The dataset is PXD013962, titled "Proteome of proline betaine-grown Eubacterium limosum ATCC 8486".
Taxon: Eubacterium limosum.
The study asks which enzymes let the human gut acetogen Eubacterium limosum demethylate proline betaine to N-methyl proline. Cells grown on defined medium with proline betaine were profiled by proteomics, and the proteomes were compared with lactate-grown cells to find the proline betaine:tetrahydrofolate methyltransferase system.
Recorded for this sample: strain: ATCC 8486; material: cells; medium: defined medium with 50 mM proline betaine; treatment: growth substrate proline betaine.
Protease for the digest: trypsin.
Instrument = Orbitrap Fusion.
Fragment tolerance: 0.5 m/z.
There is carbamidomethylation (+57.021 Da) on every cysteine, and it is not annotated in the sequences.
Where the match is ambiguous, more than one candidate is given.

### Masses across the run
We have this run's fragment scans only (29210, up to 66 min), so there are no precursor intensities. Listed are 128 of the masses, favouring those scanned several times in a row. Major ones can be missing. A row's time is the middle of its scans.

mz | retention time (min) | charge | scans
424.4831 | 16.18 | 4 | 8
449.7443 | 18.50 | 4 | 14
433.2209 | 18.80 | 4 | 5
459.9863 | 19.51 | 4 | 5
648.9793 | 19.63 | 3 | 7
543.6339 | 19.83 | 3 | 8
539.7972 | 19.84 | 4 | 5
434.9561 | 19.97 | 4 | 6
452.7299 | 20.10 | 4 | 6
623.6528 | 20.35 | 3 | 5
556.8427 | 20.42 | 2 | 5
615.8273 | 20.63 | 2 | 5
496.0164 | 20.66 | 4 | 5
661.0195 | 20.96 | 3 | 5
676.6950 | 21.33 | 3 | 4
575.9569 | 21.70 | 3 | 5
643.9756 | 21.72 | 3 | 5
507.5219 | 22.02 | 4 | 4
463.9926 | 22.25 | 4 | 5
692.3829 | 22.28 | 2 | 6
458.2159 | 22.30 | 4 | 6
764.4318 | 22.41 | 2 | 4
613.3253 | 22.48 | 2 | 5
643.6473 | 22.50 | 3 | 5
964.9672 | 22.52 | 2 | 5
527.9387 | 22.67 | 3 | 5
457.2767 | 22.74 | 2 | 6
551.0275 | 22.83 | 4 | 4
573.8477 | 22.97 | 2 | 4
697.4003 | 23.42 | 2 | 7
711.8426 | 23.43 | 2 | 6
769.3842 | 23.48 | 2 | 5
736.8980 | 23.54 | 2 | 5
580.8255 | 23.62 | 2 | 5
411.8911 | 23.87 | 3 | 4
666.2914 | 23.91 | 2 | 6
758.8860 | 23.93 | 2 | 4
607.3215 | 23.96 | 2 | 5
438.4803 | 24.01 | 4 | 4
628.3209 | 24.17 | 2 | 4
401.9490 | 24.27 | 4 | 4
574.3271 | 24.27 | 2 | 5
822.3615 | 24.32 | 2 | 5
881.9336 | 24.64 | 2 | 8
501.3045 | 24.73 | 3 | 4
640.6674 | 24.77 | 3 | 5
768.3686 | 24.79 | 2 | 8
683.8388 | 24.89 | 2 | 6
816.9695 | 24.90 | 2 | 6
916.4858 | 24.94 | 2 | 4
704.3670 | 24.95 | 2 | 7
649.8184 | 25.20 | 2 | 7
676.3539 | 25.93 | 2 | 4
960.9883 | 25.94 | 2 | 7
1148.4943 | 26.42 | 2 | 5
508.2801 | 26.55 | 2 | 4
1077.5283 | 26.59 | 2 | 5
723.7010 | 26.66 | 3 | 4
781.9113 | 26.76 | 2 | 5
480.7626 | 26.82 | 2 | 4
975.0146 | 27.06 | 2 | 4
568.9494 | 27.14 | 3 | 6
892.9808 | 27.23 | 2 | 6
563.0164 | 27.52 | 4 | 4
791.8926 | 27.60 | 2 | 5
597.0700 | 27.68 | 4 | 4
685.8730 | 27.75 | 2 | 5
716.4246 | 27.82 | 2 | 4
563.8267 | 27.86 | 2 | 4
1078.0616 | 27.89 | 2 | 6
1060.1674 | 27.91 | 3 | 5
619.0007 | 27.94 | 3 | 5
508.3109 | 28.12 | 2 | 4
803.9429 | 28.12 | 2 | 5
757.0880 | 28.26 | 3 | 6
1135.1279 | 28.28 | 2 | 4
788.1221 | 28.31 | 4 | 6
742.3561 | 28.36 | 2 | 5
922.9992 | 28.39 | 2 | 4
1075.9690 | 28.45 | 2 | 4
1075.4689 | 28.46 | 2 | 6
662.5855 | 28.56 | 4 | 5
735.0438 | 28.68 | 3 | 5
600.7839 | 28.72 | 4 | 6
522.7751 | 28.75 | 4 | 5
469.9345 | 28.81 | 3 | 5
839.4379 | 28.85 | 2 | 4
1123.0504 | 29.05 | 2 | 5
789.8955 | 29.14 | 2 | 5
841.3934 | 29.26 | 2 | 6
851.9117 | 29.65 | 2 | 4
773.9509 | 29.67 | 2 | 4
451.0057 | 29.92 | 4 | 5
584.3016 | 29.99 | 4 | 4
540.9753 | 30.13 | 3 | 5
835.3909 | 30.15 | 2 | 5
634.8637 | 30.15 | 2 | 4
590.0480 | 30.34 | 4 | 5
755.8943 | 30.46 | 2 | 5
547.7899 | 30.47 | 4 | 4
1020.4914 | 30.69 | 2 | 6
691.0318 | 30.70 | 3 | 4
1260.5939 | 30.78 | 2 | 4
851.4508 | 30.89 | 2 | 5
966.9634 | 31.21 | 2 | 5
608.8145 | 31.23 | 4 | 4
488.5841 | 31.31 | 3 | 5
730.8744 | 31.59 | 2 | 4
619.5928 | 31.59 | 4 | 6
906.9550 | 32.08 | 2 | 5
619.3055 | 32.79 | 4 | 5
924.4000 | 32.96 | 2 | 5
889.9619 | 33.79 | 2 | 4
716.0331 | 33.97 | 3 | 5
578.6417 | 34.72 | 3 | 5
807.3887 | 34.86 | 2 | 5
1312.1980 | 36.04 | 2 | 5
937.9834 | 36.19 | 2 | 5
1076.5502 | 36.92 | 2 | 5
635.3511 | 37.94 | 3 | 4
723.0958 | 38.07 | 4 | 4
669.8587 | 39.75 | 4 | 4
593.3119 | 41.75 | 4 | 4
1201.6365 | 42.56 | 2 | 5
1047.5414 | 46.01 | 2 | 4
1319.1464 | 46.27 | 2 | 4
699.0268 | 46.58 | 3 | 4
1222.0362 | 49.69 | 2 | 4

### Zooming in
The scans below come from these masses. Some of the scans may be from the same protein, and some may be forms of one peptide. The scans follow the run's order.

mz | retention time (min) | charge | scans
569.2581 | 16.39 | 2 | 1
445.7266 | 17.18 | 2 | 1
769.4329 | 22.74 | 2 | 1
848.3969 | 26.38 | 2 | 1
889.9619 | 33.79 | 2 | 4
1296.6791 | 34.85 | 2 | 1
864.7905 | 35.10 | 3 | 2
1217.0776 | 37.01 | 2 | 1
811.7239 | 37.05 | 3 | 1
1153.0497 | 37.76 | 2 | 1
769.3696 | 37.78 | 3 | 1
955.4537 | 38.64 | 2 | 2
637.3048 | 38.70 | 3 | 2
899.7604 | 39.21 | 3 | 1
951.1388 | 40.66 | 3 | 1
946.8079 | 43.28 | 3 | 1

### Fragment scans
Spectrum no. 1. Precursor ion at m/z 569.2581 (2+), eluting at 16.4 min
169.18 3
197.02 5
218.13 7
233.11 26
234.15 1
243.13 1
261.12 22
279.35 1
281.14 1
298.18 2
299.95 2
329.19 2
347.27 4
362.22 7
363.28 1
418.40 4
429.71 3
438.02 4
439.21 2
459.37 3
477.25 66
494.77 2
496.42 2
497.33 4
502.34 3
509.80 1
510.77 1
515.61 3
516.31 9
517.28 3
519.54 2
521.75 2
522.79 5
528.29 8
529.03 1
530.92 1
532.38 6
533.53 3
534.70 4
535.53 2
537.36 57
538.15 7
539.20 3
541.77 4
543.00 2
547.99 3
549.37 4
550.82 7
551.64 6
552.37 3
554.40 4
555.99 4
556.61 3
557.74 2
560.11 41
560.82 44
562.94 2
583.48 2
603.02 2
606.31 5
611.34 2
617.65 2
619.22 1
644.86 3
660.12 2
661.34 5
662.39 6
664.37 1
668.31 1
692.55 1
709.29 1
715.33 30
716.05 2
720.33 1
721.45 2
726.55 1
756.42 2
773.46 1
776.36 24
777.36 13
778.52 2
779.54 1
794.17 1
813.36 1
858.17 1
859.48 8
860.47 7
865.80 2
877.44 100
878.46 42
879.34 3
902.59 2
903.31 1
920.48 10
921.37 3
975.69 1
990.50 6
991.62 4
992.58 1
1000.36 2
Fragment matches:
218.13 y2
233.11 a2
261.12 b2
347.27 y3
362.22 b3
363.28 b3 M+1
418.40 y4
477.25 b4
532.38 y5
533.53 y5 M+1
560.11 p-H2O++
606.31 b5
661.34 y6
776.36 y7
777.36 y7 M+1
859.48 y8-H2O
877.44 y8
878.46 y8 M+1
920.48 b8
921.37 b8 M+1
990.50 y9
991.62 y9 M+1
Leading candidate: M(+15.99)ITDENAEAK
Probability: 99%
Close rivals: n/a
Source protein: Trigger factor (tig, A0AAC9QTY8)

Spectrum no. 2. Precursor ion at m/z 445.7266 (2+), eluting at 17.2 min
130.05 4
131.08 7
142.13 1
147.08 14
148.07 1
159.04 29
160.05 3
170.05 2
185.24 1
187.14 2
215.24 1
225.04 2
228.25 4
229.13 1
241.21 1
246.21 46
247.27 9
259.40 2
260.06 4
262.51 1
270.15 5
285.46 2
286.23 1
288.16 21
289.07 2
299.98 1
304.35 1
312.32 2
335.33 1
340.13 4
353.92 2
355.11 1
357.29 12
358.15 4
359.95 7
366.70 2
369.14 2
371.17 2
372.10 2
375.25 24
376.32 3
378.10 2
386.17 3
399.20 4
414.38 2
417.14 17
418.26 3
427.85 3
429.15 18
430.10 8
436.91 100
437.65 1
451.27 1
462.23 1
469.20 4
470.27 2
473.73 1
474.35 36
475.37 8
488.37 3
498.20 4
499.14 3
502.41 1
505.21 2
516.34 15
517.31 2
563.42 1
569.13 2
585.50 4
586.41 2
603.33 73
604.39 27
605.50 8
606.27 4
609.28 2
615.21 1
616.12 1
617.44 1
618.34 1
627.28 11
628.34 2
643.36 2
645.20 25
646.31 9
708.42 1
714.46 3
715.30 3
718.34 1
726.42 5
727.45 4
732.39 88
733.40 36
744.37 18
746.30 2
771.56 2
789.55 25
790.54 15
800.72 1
Fragment matches:
130.05 y1-NH3
131.08 a2
147.08 y1
159.04 b2
228.25 y2-H2O
246.21 y2
260.06 a3
270.15 b3-H2O
288.16 b3
357.29 y3-H2O
366.70 y6++
375.25 y3
376.32 y3 M+1
399.20 b4-H2O
417.14 b4
418.26 b4 M+1
436.91 p-H2O++
474.35 y4
475.37 y4 M+1
498.20 b5-H2O
516.34 b5
517.31 b5 M+1
603.33 y5
604.39 y5 M+1
627.28 b6-H2O
628.34 b6-H2O M+1
645.20 b6
646.31 b6 M+1
714.46 y6-H2O
726.42 b7-H2O
732.39 y6
733.40 y6 M+1
744.37 b7
789.55 y7
790.54 y7 M+1
Leading candidate: TGEEVEVK
Probability: 99%
Close rivals: n/a
Source protein: Trigger factor (tig, A0AAC9QTY8)

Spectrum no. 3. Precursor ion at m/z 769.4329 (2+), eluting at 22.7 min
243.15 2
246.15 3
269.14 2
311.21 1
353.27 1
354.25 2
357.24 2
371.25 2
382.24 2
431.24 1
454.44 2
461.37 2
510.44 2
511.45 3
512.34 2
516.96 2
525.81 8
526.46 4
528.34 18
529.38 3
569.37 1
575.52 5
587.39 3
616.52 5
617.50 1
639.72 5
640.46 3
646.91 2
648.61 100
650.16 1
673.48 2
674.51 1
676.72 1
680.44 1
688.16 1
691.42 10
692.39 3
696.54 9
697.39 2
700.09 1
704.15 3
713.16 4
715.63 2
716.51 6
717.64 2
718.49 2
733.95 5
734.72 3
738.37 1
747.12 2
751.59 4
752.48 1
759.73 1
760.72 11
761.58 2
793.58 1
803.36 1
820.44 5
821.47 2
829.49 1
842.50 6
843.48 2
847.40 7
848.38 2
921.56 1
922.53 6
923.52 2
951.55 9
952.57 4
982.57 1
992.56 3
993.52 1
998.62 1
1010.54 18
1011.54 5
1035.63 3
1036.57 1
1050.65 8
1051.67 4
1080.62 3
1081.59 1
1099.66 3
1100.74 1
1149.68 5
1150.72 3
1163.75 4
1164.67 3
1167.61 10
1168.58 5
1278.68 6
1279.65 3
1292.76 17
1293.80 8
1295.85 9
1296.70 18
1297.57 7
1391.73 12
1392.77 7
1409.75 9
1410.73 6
Fragment matches:
246.15 y2
616.52 y5
617.50 y5 M+1
648.61 y11++
696.54 b6
697.39 b6 M+1
760.72 p-H2O++
842.50 y7
843.48 y7 M+1
922.53 b8
923.52 b8 M+1
1035.63 b9
1036.57 b9 M+1
1099.66 y9
1100.74 y9 M+1
1163.75 b10
1164.67 b10 M+1
1278.68 y11-NH3
1279.65 y11-NH3 M+1
1292.76 b11
1293.80 b11 M+1
1295.85 y11
1391.73 b12
1392.77 b12 M+1
Leading candidate: IEPVTRPELQEVK
Probability: 99%
Close rivals: n/a
Source protein: Trigger factor (tig, A0AAC9QTY8)

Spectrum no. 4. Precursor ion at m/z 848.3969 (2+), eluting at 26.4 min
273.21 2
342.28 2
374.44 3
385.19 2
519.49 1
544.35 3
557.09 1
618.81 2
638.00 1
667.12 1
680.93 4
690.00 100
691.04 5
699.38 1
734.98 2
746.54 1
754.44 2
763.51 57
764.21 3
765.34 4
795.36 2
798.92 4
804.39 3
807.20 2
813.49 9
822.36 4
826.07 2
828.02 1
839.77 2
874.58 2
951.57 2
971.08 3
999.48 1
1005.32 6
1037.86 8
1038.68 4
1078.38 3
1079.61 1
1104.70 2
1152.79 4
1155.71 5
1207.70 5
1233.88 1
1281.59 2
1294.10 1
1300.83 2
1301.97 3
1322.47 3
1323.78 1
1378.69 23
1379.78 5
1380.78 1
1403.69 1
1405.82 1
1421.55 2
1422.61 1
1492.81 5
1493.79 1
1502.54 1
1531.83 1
Fragment matches:
374.44 y4
544.35 b5
680.93 y12-H2O++
690.00 y12++
763.51 y13++
798.92 y14++
804.39 b7-H2O
822.36 b7
1037.86 y9
1038.68 y9 M+1
1078.38 b9
1152.79 y10
1207.70 b10
1281.59 y11
1322.47 b11
1378.69 y12
1379.78 y12 M+1
1492.81 b13
1493.79 b13 M+1
Leading candidate: VAFPEDYQQEDVAGK
Probability: 99%
Close rivals: n/a
Source protein: Trigger factor (tig, A0AAC9QTY8)

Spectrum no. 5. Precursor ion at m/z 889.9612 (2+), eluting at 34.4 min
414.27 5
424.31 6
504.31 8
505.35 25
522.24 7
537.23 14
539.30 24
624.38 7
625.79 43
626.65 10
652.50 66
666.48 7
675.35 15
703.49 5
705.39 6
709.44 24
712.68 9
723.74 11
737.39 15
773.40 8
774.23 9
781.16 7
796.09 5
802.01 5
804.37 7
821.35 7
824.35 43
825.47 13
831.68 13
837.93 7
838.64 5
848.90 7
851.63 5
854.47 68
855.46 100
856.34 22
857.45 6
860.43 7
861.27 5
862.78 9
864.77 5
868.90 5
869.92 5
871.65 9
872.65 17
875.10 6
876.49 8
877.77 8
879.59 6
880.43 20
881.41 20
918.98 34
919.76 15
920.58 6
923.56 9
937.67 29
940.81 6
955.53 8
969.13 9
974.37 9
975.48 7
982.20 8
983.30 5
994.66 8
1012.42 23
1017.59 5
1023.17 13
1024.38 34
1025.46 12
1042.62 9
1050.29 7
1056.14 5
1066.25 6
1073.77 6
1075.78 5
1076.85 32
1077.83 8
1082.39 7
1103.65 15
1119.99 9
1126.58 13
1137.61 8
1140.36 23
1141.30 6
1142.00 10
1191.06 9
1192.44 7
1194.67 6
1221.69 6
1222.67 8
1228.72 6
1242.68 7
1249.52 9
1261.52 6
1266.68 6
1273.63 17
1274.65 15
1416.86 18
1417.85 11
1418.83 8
Fragment matches:
414.27 b4
537.23 y4
624.38 b6-H2O
737.39 y6 or b7-H2O
824.35 y7
825.47 y7 M+1
923.56 y8
955.53 b9
1024.38 y9
1042.62 b10
1137.61 y10
1242.68 b12
1249.52 y11-NH3
1266.68 y11
Leading candidate: NIVSVEITVSAEDFQK
Probability: 99%
Close rivals: n/a
Source protein: Trigger factor (tig, A0AAC9QTY8)

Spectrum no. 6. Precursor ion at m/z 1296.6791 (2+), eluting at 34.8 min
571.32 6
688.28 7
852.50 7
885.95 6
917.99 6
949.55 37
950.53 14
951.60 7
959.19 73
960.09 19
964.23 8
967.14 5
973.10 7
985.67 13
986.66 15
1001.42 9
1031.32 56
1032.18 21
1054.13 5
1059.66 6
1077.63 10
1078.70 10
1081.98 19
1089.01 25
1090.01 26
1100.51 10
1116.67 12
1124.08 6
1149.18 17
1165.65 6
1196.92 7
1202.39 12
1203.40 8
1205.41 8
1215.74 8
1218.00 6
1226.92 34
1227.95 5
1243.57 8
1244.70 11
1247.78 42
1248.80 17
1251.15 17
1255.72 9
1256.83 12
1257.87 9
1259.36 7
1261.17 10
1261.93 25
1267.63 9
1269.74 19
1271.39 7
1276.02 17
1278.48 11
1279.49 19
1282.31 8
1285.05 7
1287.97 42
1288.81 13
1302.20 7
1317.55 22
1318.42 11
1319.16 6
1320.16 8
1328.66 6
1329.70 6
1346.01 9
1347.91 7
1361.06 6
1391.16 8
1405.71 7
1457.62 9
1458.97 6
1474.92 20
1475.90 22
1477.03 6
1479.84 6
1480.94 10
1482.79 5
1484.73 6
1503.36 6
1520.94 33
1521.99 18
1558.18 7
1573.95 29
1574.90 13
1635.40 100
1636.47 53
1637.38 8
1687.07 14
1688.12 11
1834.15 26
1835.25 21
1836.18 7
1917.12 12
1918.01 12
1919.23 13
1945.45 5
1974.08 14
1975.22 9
Fragment matches:
571.32 b6-H2O
852.50 y8
949.55 y9
950.53 y9 M+1
967.14 y18++
1031.32 y20++
1059.66 y10-H2O
1077.63 y10
1100.51 b11-H2O
1196.92 y23++
1215.74 b12-NH3
1247.78 y12
1248.80 y12 M+1
1287.97 p-H2O++
1328.66 b13-NH3
1329.70 b13-NH3 M+1
1474.92 y14
1475.90 y14 M+1
1573.95 y15
1574.90 y15 M+1
1687.07 y16
1688.12 y16 M+1
1834.15 y17
1835.25 y17 M+1
Leading candidate: EASEDGAVFIVNIGLKPAATLGEYK
Probability: 99%
Close rivals: n/a
Source protein: Trigger factor (tig, A0AAC9QTY8)

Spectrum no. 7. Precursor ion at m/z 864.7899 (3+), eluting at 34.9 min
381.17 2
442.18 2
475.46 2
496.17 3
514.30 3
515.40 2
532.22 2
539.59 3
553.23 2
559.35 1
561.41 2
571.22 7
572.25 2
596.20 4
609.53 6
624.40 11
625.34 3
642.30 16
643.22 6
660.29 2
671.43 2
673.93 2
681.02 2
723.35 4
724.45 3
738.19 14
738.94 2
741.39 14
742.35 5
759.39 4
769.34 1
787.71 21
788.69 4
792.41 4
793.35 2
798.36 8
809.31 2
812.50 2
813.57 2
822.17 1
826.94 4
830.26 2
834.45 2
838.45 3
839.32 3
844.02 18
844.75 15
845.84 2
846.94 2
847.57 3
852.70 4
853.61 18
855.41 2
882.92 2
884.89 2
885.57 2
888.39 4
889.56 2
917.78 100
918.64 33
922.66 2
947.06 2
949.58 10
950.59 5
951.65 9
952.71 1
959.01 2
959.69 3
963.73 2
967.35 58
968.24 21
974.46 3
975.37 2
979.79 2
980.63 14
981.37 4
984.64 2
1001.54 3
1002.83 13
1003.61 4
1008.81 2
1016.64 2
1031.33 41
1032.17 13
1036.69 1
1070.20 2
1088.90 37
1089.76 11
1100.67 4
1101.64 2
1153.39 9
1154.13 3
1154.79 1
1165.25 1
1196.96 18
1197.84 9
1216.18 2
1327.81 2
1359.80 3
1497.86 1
Same neutral mass as scan 6, at another charge and at about the same time. Recurring here: scan 6's y9, y18++, y20++ and y23++.
Fragment matches:
475.46 y9++
496.17 y4
514.30 b5-H2O
571.22 b6-H2O
572.25 b6-H2O M+1
624.40 y12++
642.30 b7-H2O
643.22 b7-H2O M+1
738.19 y14++
741.39 b8-H2O
742.35 b8-H2O M+1
759.39 b8
787.71 y15++
798.36 y23+++
844.02 y16++
888.39 b9-H2O
889.56 b9-H2O M+1
917.78 y17++
949.58 y9
950.59 y9 M+1
967.35 y18++
1001.54 b10-H2O
1002.83 y19++
1031.33 y20++
1088.90 y21++
1100.67 b11-H2O
1101.64 b11-H2O M+1
1153.39 y22++
1196.96 y23++
Leading candidate: EASEDGAVFIVNIGLKPAATLGEYK
Probability: 99%
Close rivals: n/a
Source protein: Trigger factor (tig, A0AAC9QTY8)

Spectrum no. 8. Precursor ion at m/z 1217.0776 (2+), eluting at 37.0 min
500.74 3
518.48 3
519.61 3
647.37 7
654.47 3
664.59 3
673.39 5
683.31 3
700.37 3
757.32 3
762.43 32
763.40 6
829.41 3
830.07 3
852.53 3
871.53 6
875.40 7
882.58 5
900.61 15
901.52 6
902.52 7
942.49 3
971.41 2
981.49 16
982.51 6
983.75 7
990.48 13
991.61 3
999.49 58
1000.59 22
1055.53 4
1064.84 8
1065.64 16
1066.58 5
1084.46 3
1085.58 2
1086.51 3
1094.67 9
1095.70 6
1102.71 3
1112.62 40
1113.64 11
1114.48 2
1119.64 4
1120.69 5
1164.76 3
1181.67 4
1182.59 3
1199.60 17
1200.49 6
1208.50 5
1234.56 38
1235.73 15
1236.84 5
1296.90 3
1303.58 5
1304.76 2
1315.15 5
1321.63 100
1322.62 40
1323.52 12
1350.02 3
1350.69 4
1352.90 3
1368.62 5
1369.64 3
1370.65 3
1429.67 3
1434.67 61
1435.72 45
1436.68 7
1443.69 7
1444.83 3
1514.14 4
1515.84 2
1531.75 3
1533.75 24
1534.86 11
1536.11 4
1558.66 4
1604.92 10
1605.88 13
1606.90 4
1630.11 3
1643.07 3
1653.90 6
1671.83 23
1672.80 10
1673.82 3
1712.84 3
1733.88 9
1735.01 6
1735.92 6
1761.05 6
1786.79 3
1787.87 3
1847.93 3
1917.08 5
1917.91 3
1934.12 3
Fragment matches:
647.37 y5
700.37 b7
762.43 y6
763.40 y6 M+1
829.41 b8
875.40 y7
882.58 b9-H2O
900.61 b9
901.52 b9 M+1
981.49 b10-H2O
990.48 y8
991.61 y8 M+1
999.49 b10
1000.59 b10 M+1
1094.67 b11-H2O
1095.70 b11-H2O M+1
1112.62 b11
1113.64 b11 M+1
1119.64 y9
1181.67 b12-H2O
1182.59 b12-H2O M+1
1199.60 b12
1200.49 b12 M+1
1234.56 y10
1235.73 y10 M+1
1303.58 y11-H2O
1304.76 y11-H2O M+1
1321.63 y11
1322.62 y11 M+1
1434.67 y12
1435.72 y12 M+1
1443.69 b14
1444.83 b14 M+1
1515.84 y13-H2O
1533.75 y13
1534.86 y13 M+1
1558.66 b15
1604.92 y14
1653.90 b16-H2O
1671.83 b16
1672.80 b16 M+1
1733.88 y15
1735.01 y15 M+1
1786.79 b17
1787.87 b17 M+1
Leading candidate: GAEIESLEAVISDEDIDEEITR
Probability: 99%
Close rivals: n/a
Source protein: Trigger factor (tig, A0AAC9QTY8)

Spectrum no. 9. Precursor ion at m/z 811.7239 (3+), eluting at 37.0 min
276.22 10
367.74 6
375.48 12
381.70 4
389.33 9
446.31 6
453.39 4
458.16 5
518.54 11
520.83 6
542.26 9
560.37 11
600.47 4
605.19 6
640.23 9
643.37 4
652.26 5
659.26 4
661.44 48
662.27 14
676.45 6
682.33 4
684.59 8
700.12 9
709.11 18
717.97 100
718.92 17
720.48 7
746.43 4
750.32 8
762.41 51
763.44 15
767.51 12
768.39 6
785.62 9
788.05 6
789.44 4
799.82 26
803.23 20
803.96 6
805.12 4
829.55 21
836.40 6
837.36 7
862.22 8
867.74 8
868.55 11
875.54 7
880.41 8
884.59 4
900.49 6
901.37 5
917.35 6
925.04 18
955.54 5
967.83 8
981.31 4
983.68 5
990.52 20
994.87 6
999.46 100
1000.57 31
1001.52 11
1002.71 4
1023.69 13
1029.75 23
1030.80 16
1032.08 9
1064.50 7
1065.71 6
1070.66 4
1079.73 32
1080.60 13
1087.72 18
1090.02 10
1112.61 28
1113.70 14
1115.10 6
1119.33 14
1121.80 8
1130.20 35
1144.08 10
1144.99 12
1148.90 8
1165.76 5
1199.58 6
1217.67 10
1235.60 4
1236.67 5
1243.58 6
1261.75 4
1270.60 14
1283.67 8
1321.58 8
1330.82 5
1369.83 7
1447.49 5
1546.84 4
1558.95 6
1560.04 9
Same neutral mass as scan 8, in a different charge state and at about the same time. Recurring here: scan 8's b9, b10, b11, b12, y6, y7, y8 and y11.
Fragment matches:
276.22 y2
381.70 y6++
389.33 y3
560.37 y9++
600.47 b12++
661.44 y11++
682.33 b7-H2O
717.97 y12++
762.41 y6
763.44 y6 M+1
767.51 y13++
803.23 y14++
829.55 b8
836.40 b16++
875.54 y7
900.49 b9
990.52 y8
999.46 b10
1000.57 b10 M+1
1032.08 y18++
1070.66 b20-H2O++
1079.73 b20++
1112.61 b11
1113.70 b11 M+1
1130.20 b21++
1144.08 y20-H2O++
1199.58 b12
1321.58 y11
Leading candidate: GAEIESLEAVISDEDIDEEITR
Probability: 99%
Close rivals: n/a
Source protein: Trigger factor (tig, A0AAC9QTY8)

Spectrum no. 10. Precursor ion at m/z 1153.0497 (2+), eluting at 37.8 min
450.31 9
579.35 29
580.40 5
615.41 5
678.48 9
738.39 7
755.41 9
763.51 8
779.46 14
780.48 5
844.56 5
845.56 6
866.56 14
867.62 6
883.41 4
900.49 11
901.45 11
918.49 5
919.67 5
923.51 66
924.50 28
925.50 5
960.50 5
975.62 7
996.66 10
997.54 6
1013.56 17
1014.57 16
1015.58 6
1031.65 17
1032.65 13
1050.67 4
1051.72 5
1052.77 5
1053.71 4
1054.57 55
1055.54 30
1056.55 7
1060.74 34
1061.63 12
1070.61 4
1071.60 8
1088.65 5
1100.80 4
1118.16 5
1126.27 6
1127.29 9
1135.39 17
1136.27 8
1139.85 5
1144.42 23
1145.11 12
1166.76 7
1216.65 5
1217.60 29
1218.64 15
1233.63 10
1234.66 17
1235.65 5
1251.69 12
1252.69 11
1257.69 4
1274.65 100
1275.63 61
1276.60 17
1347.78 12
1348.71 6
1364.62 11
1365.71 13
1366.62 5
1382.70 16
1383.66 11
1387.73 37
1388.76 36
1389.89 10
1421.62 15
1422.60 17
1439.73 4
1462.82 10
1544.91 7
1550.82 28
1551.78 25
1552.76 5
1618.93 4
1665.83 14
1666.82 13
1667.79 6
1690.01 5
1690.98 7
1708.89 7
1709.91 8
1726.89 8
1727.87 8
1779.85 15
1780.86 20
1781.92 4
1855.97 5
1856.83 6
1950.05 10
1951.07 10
Fragment matches:
450.31 y3
579.35 y4
580.40 y4 M+1
678.48 y5
738.39 b8-NH3
755.41 b8
779.46 y6
780.48 y6 M+1
866.56 y7
867.62 y7 M+1
900.49 b9-H2O
901.45 b9-NH3
918.49 b9
923.51 y8
924.50 y8 M+1
975.62 y17++
1013.56 b10-H2O
1031.65 b10
1032.65 b10 M+1
1054.57 y9
1055.54 y9 M+1
1060.74 y19++
1070.61 b11-H2O
1071.60 b11-NH3
1088.65 b11
1144.42 p-H2O++
1217.60 y10
1218.64 y10 M+1
1233.63 b12-H2O
1234.66 b12-NH3
1235.65 b12-NH3 M+1
1251.69 b12
1252.69 b12 M+1
1257.69 y11-NH3
1274.65 y11
1275.63 y11 M+1
1364.62 b13-H2O
1365.71 b13-NH3
1366.62 b13-NH3 M+1
1382.70 b13
1383.66 b13 M+1
1387.73 y12
1388.76 y12 M+1
1421.62 b14-H2O
1422.60 b14-NH3
1439.73 b14
1550.82 y13
1551.78 y13 M+1
1665.83 y14
1666.82 y14 M+1
1708.89 b17-H2O
1709.91 b17-NH3
1726.89 b17
1727.87 b17 M+1
1779.85 y15
1780.86 y15 M+1
1855.97 b18
1856.83 b18 M+1
1950.05 y17
1951.07 y17 M+1
Leading candidate: GQGLGLNDYLGYMGSTVEQFR
Probability: 99%
Close rivals: n/a
Source protein: Trigger factor (tig, A0AAC9QTY8)

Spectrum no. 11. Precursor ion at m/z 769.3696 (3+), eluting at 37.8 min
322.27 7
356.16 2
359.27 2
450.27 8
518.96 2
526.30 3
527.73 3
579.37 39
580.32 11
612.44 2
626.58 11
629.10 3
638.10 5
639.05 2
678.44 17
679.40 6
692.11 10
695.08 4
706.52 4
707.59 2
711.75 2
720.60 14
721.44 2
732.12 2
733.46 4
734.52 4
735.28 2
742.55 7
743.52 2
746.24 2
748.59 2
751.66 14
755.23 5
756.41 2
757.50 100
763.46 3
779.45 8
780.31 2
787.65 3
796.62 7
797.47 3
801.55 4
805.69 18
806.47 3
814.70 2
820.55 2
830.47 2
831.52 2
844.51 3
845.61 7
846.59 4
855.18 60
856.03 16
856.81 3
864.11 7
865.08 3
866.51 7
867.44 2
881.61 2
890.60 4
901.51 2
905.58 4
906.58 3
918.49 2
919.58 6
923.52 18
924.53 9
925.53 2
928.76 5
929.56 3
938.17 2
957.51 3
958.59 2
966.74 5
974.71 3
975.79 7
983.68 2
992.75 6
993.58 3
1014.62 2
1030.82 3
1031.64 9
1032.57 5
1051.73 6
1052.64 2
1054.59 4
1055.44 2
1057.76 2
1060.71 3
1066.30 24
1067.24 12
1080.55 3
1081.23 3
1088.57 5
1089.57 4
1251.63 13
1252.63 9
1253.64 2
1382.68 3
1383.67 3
Fragment matches:
322.27 y2
356.16 b4
450.27 y3
526.30 b6
579.37 y4
580.32 y4 M+1
626.58 b12++
678.44 y5
679.40 y5 M+1
692.11 b13++
720.60 b14++
779.45 y6
780.31 y6 M+1
805.69 b16-H2O++
855.18 b17-H2O++
866.51 y7
867.44 y7 M+1
918.49 b9
923.52 y8
924.53 y8 M+1
1031.64 b10
1032.57 b10 M+1
1054.59 y9
1055.44 y9 M+1
1066.30 b20++
1088.57 b11
1089.57 b11 M+1
1251.63 b12
1252.63 b12 M+1
1382.68 b13
1383.67 b13 M+1
Leading candidate: GQGLGLNDYLGYMGSTVEQFR via the M+1 peak
Probability: 98%
Close rivals: n/a
Source protein: Trigger factor (tig, A0AAC9QTY8)

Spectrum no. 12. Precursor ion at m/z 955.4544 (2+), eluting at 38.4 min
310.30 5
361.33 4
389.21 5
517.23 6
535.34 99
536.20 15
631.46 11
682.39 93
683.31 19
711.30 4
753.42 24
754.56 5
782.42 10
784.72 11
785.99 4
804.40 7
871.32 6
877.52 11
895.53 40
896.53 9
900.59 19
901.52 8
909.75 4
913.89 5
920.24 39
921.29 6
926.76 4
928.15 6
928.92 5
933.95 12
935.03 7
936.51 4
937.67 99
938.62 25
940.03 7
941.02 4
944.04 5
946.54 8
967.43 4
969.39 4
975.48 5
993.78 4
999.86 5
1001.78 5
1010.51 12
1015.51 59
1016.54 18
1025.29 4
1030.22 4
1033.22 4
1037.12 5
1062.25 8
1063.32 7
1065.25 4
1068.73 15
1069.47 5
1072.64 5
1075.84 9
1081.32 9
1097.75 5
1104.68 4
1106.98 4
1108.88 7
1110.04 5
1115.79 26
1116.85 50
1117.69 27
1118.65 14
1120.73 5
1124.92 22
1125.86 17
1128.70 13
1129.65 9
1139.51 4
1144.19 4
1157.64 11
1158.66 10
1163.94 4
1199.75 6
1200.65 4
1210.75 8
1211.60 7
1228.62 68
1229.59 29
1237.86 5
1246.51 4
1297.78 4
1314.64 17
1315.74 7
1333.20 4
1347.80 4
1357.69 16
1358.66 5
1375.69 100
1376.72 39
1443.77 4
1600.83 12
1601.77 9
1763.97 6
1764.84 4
Fragment matches:
310.30 y2
517.23 y5-H2O
535.34 y5
536.20 y5 M+1
682.39 y6
711.30 b6
753.42 y7
754.56 y7 M+1
782.42 b7
877.52 y15++ or b8-H2O
895.53 b8
896.53 b8 M+1
900.59 y8
901.52 y8 M+1
946.54 p-H2O++
1010.51 b9
1015.51 y9
1016.54 y9 M+1
1128.70 y10
1129.65 y10 M+1
1139.51 b10-H2O
1157.64 b10
1158.66 b10 M+1
1199.75 y11
1228.62 b11
1229.59 b11 M+1
1314.64 y12
1315.74 y12 M+1
1357.69 b12-H2O
1358.66 b12-H2O M+1
1375.69 b12
1376.72 b12 M+1
1443.77 y13
1600.83 b15
1601.77 b15 M+1
1763.97 b16
1764.84 b16 M+1
Leading candidate: GVFYEDAIDFAFPGAYK
Probability: 99%
Close rivals: n/a
Source protein: Trigger factor (tig, A0AAC9QTY8)

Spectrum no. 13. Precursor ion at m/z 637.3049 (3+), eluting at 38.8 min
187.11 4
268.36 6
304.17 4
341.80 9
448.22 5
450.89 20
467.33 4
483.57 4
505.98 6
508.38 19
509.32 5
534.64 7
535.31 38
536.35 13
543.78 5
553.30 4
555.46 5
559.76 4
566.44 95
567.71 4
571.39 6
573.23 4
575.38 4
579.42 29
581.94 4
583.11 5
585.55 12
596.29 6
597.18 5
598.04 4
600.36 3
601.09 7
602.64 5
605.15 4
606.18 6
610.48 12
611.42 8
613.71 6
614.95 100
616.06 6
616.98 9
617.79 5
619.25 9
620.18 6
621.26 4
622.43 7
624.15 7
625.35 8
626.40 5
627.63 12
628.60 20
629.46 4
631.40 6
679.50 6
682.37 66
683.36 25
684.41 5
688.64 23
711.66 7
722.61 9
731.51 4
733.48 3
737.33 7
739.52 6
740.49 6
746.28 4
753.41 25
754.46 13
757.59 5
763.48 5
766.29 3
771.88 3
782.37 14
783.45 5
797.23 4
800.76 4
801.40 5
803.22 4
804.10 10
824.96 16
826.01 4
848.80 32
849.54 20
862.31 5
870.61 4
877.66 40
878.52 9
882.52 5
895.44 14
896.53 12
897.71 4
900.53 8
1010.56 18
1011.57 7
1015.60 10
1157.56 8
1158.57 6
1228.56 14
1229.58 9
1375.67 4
The same neutral mass as scan 12, in a different charge state and at about the same time. The peaks in common include that scan's b10, b11, b12, y5, y6, y7, y8 and y9.
Fragment matches:
304.17 b3
341.80 y6++
448.22 b8++
450.89 y8++
467.33 b4
508.38 y9++
535.31 y5
536.35 y5 M+1
579.42 b10++
596.29 b5
600.36 y11++
614.95 b11++
682.37 y6
688.64 b12++
722.61 y13++
753.41 y7
754.46 y7 M+1
782.37 b7
783.45 b7 M+1
804.10 y14++
877.66 y15++
895.44 b8
900.53 y8
1010.56 b9
1011.57 b9 M+1
1015.60 y9
1157.56 b10
1158.57 b10 M+1
1228.56 b11
1229.58 b11 M+1
1375.67 b12
Leading candidate: GVFYEDAIDFAFPGAYK
Probability: 99%
Close rivals: n/a
Source protein: Trigger factor (tig, A0AAC9QTY8)

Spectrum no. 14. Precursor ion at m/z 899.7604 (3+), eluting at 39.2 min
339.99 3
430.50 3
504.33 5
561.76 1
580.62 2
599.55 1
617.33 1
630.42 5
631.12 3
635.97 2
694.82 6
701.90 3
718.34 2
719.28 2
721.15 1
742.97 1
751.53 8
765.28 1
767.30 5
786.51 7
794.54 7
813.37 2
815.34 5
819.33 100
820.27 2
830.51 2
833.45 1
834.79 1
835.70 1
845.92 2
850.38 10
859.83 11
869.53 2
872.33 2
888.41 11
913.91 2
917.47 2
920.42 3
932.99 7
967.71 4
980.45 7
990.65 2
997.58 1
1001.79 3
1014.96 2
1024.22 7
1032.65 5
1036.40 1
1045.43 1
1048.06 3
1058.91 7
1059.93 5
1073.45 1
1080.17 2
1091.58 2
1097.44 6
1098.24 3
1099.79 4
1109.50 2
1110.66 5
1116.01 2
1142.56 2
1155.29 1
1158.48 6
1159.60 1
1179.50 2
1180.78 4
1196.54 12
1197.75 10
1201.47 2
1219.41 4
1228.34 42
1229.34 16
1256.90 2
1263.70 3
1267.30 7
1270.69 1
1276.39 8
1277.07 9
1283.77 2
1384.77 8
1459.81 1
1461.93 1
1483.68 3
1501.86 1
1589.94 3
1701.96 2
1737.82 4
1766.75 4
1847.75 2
Fragment matches:
339.99 b3
504.33 y4
701.90 b12++
751.53 b13++
815.34 y7-H2O
819.33 y21+++
850.38 b15-H2O++
859.83 b15++
932.99 b16++
980.45 y8
1091.58 y9-H2O
1097.44 b19++
1196.54 y10
1228.34 y21++
1276.39 b22++
1483.68 b13-H2O
Leading candidate: ELPEIDDEFAKDVSEFDTLDELK
Probability: 99%
Close rivals: n/a
Source protein: Trigger factor (tig, A0AAC9QTY8)

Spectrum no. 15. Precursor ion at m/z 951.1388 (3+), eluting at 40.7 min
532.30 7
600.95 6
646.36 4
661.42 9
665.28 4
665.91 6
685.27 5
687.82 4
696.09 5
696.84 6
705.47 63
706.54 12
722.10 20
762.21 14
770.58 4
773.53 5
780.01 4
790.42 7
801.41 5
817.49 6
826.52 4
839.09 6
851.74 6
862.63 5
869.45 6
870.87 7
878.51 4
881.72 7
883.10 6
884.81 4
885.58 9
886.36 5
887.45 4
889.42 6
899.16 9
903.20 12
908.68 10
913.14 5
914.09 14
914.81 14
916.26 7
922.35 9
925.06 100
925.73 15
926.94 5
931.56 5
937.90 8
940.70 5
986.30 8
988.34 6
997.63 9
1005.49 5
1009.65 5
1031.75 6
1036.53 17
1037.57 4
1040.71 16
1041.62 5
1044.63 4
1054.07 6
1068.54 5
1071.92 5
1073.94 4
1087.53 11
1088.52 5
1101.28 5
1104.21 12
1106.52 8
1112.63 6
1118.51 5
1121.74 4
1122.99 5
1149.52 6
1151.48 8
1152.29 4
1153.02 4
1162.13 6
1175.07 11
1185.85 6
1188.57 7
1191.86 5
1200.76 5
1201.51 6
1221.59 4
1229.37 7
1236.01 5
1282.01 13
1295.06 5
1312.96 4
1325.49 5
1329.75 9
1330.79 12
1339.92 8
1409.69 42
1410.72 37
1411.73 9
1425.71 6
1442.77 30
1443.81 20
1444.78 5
Fragment matches:
532.30 y4
661.42 y5
705.47 y11++
722.10 b13++
762.21 y12++
773.53 b7
790.42 y6
826.52 y13++
869.45 b8-H2O
883.10 y14++
889.42 y7
908.68 b16++
1036.53 y8
1037.57 y8 M+1
1087.53 b10
1088.52 b10 M+1
1104.21 y18++
1149.52 y9
1282.01 b22++
1329.75 b12
1409.69 y11
1410.72 y11 M+1
1442.77 b13
1443.81 b13 M+1
Leading candidate: VIDFAVQNAEIEIPYLM(+15.99)VEEELDR
Probability: 99%
Close rivals: n/a
Source protein: Trigger factor (tig, A0AAC9QTY8)

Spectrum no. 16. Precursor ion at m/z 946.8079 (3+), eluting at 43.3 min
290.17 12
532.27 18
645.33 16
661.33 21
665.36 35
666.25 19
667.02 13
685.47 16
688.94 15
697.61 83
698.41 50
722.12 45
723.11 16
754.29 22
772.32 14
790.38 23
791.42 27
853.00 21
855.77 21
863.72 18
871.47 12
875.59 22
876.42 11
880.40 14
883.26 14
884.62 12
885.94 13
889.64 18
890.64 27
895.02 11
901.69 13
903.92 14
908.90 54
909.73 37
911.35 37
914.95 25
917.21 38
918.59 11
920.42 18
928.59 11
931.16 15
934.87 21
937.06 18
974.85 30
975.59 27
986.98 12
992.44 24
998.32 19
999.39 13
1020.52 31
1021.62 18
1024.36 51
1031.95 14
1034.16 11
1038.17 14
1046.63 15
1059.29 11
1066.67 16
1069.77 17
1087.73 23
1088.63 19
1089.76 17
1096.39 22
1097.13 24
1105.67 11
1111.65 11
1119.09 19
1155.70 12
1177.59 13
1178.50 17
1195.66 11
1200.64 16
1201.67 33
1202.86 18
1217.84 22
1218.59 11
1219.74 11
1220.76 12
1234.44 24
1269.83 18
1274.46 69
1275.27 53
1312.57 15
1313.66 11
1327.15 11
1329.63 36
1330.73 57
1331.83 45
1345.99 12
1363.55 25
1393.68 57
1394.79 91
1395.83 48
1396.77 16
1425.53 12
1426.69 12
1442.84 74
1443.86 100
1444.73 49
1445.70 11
Fragment matches:
290.17 y2
532.27 y4
645.33 b6
661.33 y5
697.61 y11++
790.38 y6
871.47 y7-H2O or b8-NH3
908.90 b16++
974.85 b17++ or y16++
1020.52 y8
1021.62 y8 M+1
1024.36 b18++
1201.67 b11
1202.86 b11 M+1
1217.84 b21++
1274.46 b22++
1330.73 b12
1393.68 y11
1443.86 b13
1444.73 b13 M+1
Leading candidate: VIDFAVQ(+0.98)NAEIEIPYLMVEEELDR via the M+2 peak
Probability: 50%
Close rivals: VIDFAVQN(+0.98)AEIEIPYLMVEEELDR via the M+2 peak (confidence 35%)
Source protein: Trigger factor (tig, A0AAC9QTY8)

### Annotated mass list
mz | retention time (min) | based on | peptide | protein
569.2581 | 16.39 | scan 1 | M(+15.99)ITDENAEAK | tig
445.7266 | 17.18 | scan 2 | TGEEVEVK | tig
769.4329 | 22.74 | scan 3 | IEPVTRPELQEVK | tig
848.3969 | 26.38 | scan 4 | VAFPEDYQQEDVAGK | tig
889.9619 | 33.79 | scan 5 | NIVSVEITVSAEDFQK | tig
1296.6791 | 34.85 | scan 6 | EASEDGAVFIVNIGLKPAATLGEYK | tig
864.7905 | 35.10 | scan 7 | EASEDGAVFIVNIGLKPAATLGEYK | tig
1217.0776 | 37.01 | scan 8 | GAEIESLEAVISDEDIDEEITR | tig
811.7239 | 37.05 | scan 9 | GAEIESLEAVISDEDIDEEITR | tig
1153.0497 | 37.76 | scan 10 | GQGLGLNDYLGYMGSTVEQFR | tig
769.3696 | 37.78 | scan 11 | GQGLGLNDYLGYMGSTVEQFR via the M+1 peak | tig
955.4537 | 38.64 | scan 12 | GVFYEDAIDFAFPGAYK | tig
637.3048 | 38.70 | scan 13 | GVFYEDAIDFAFPGAYK | tig
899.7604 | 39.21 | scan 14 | ELPEIDDEFAKDVSEFDTLDELK | tig
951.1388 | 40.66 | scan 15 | VIDFAVQNAEIEIPYLM(+15.99)VEEELDR | tig
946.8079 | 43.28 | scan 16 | VIDFAVQ(+0.98)NAEIEIPYLMVEEELDR via the M+2 peak (uncertain) | tig

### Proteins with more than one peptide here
- Scans 1, 2, 3, 4, 5, 6, 7, 8, 9, 10, 11, 12, 13, 14, 15 and 16: 11 peptides of Trigger factor (tig, A0AAC9QTY8). These scans cover residues 11-26, 61-77, 85-144, 152-161, 209-231, 246-268, 291-314 and 325-345 of its 428 residues.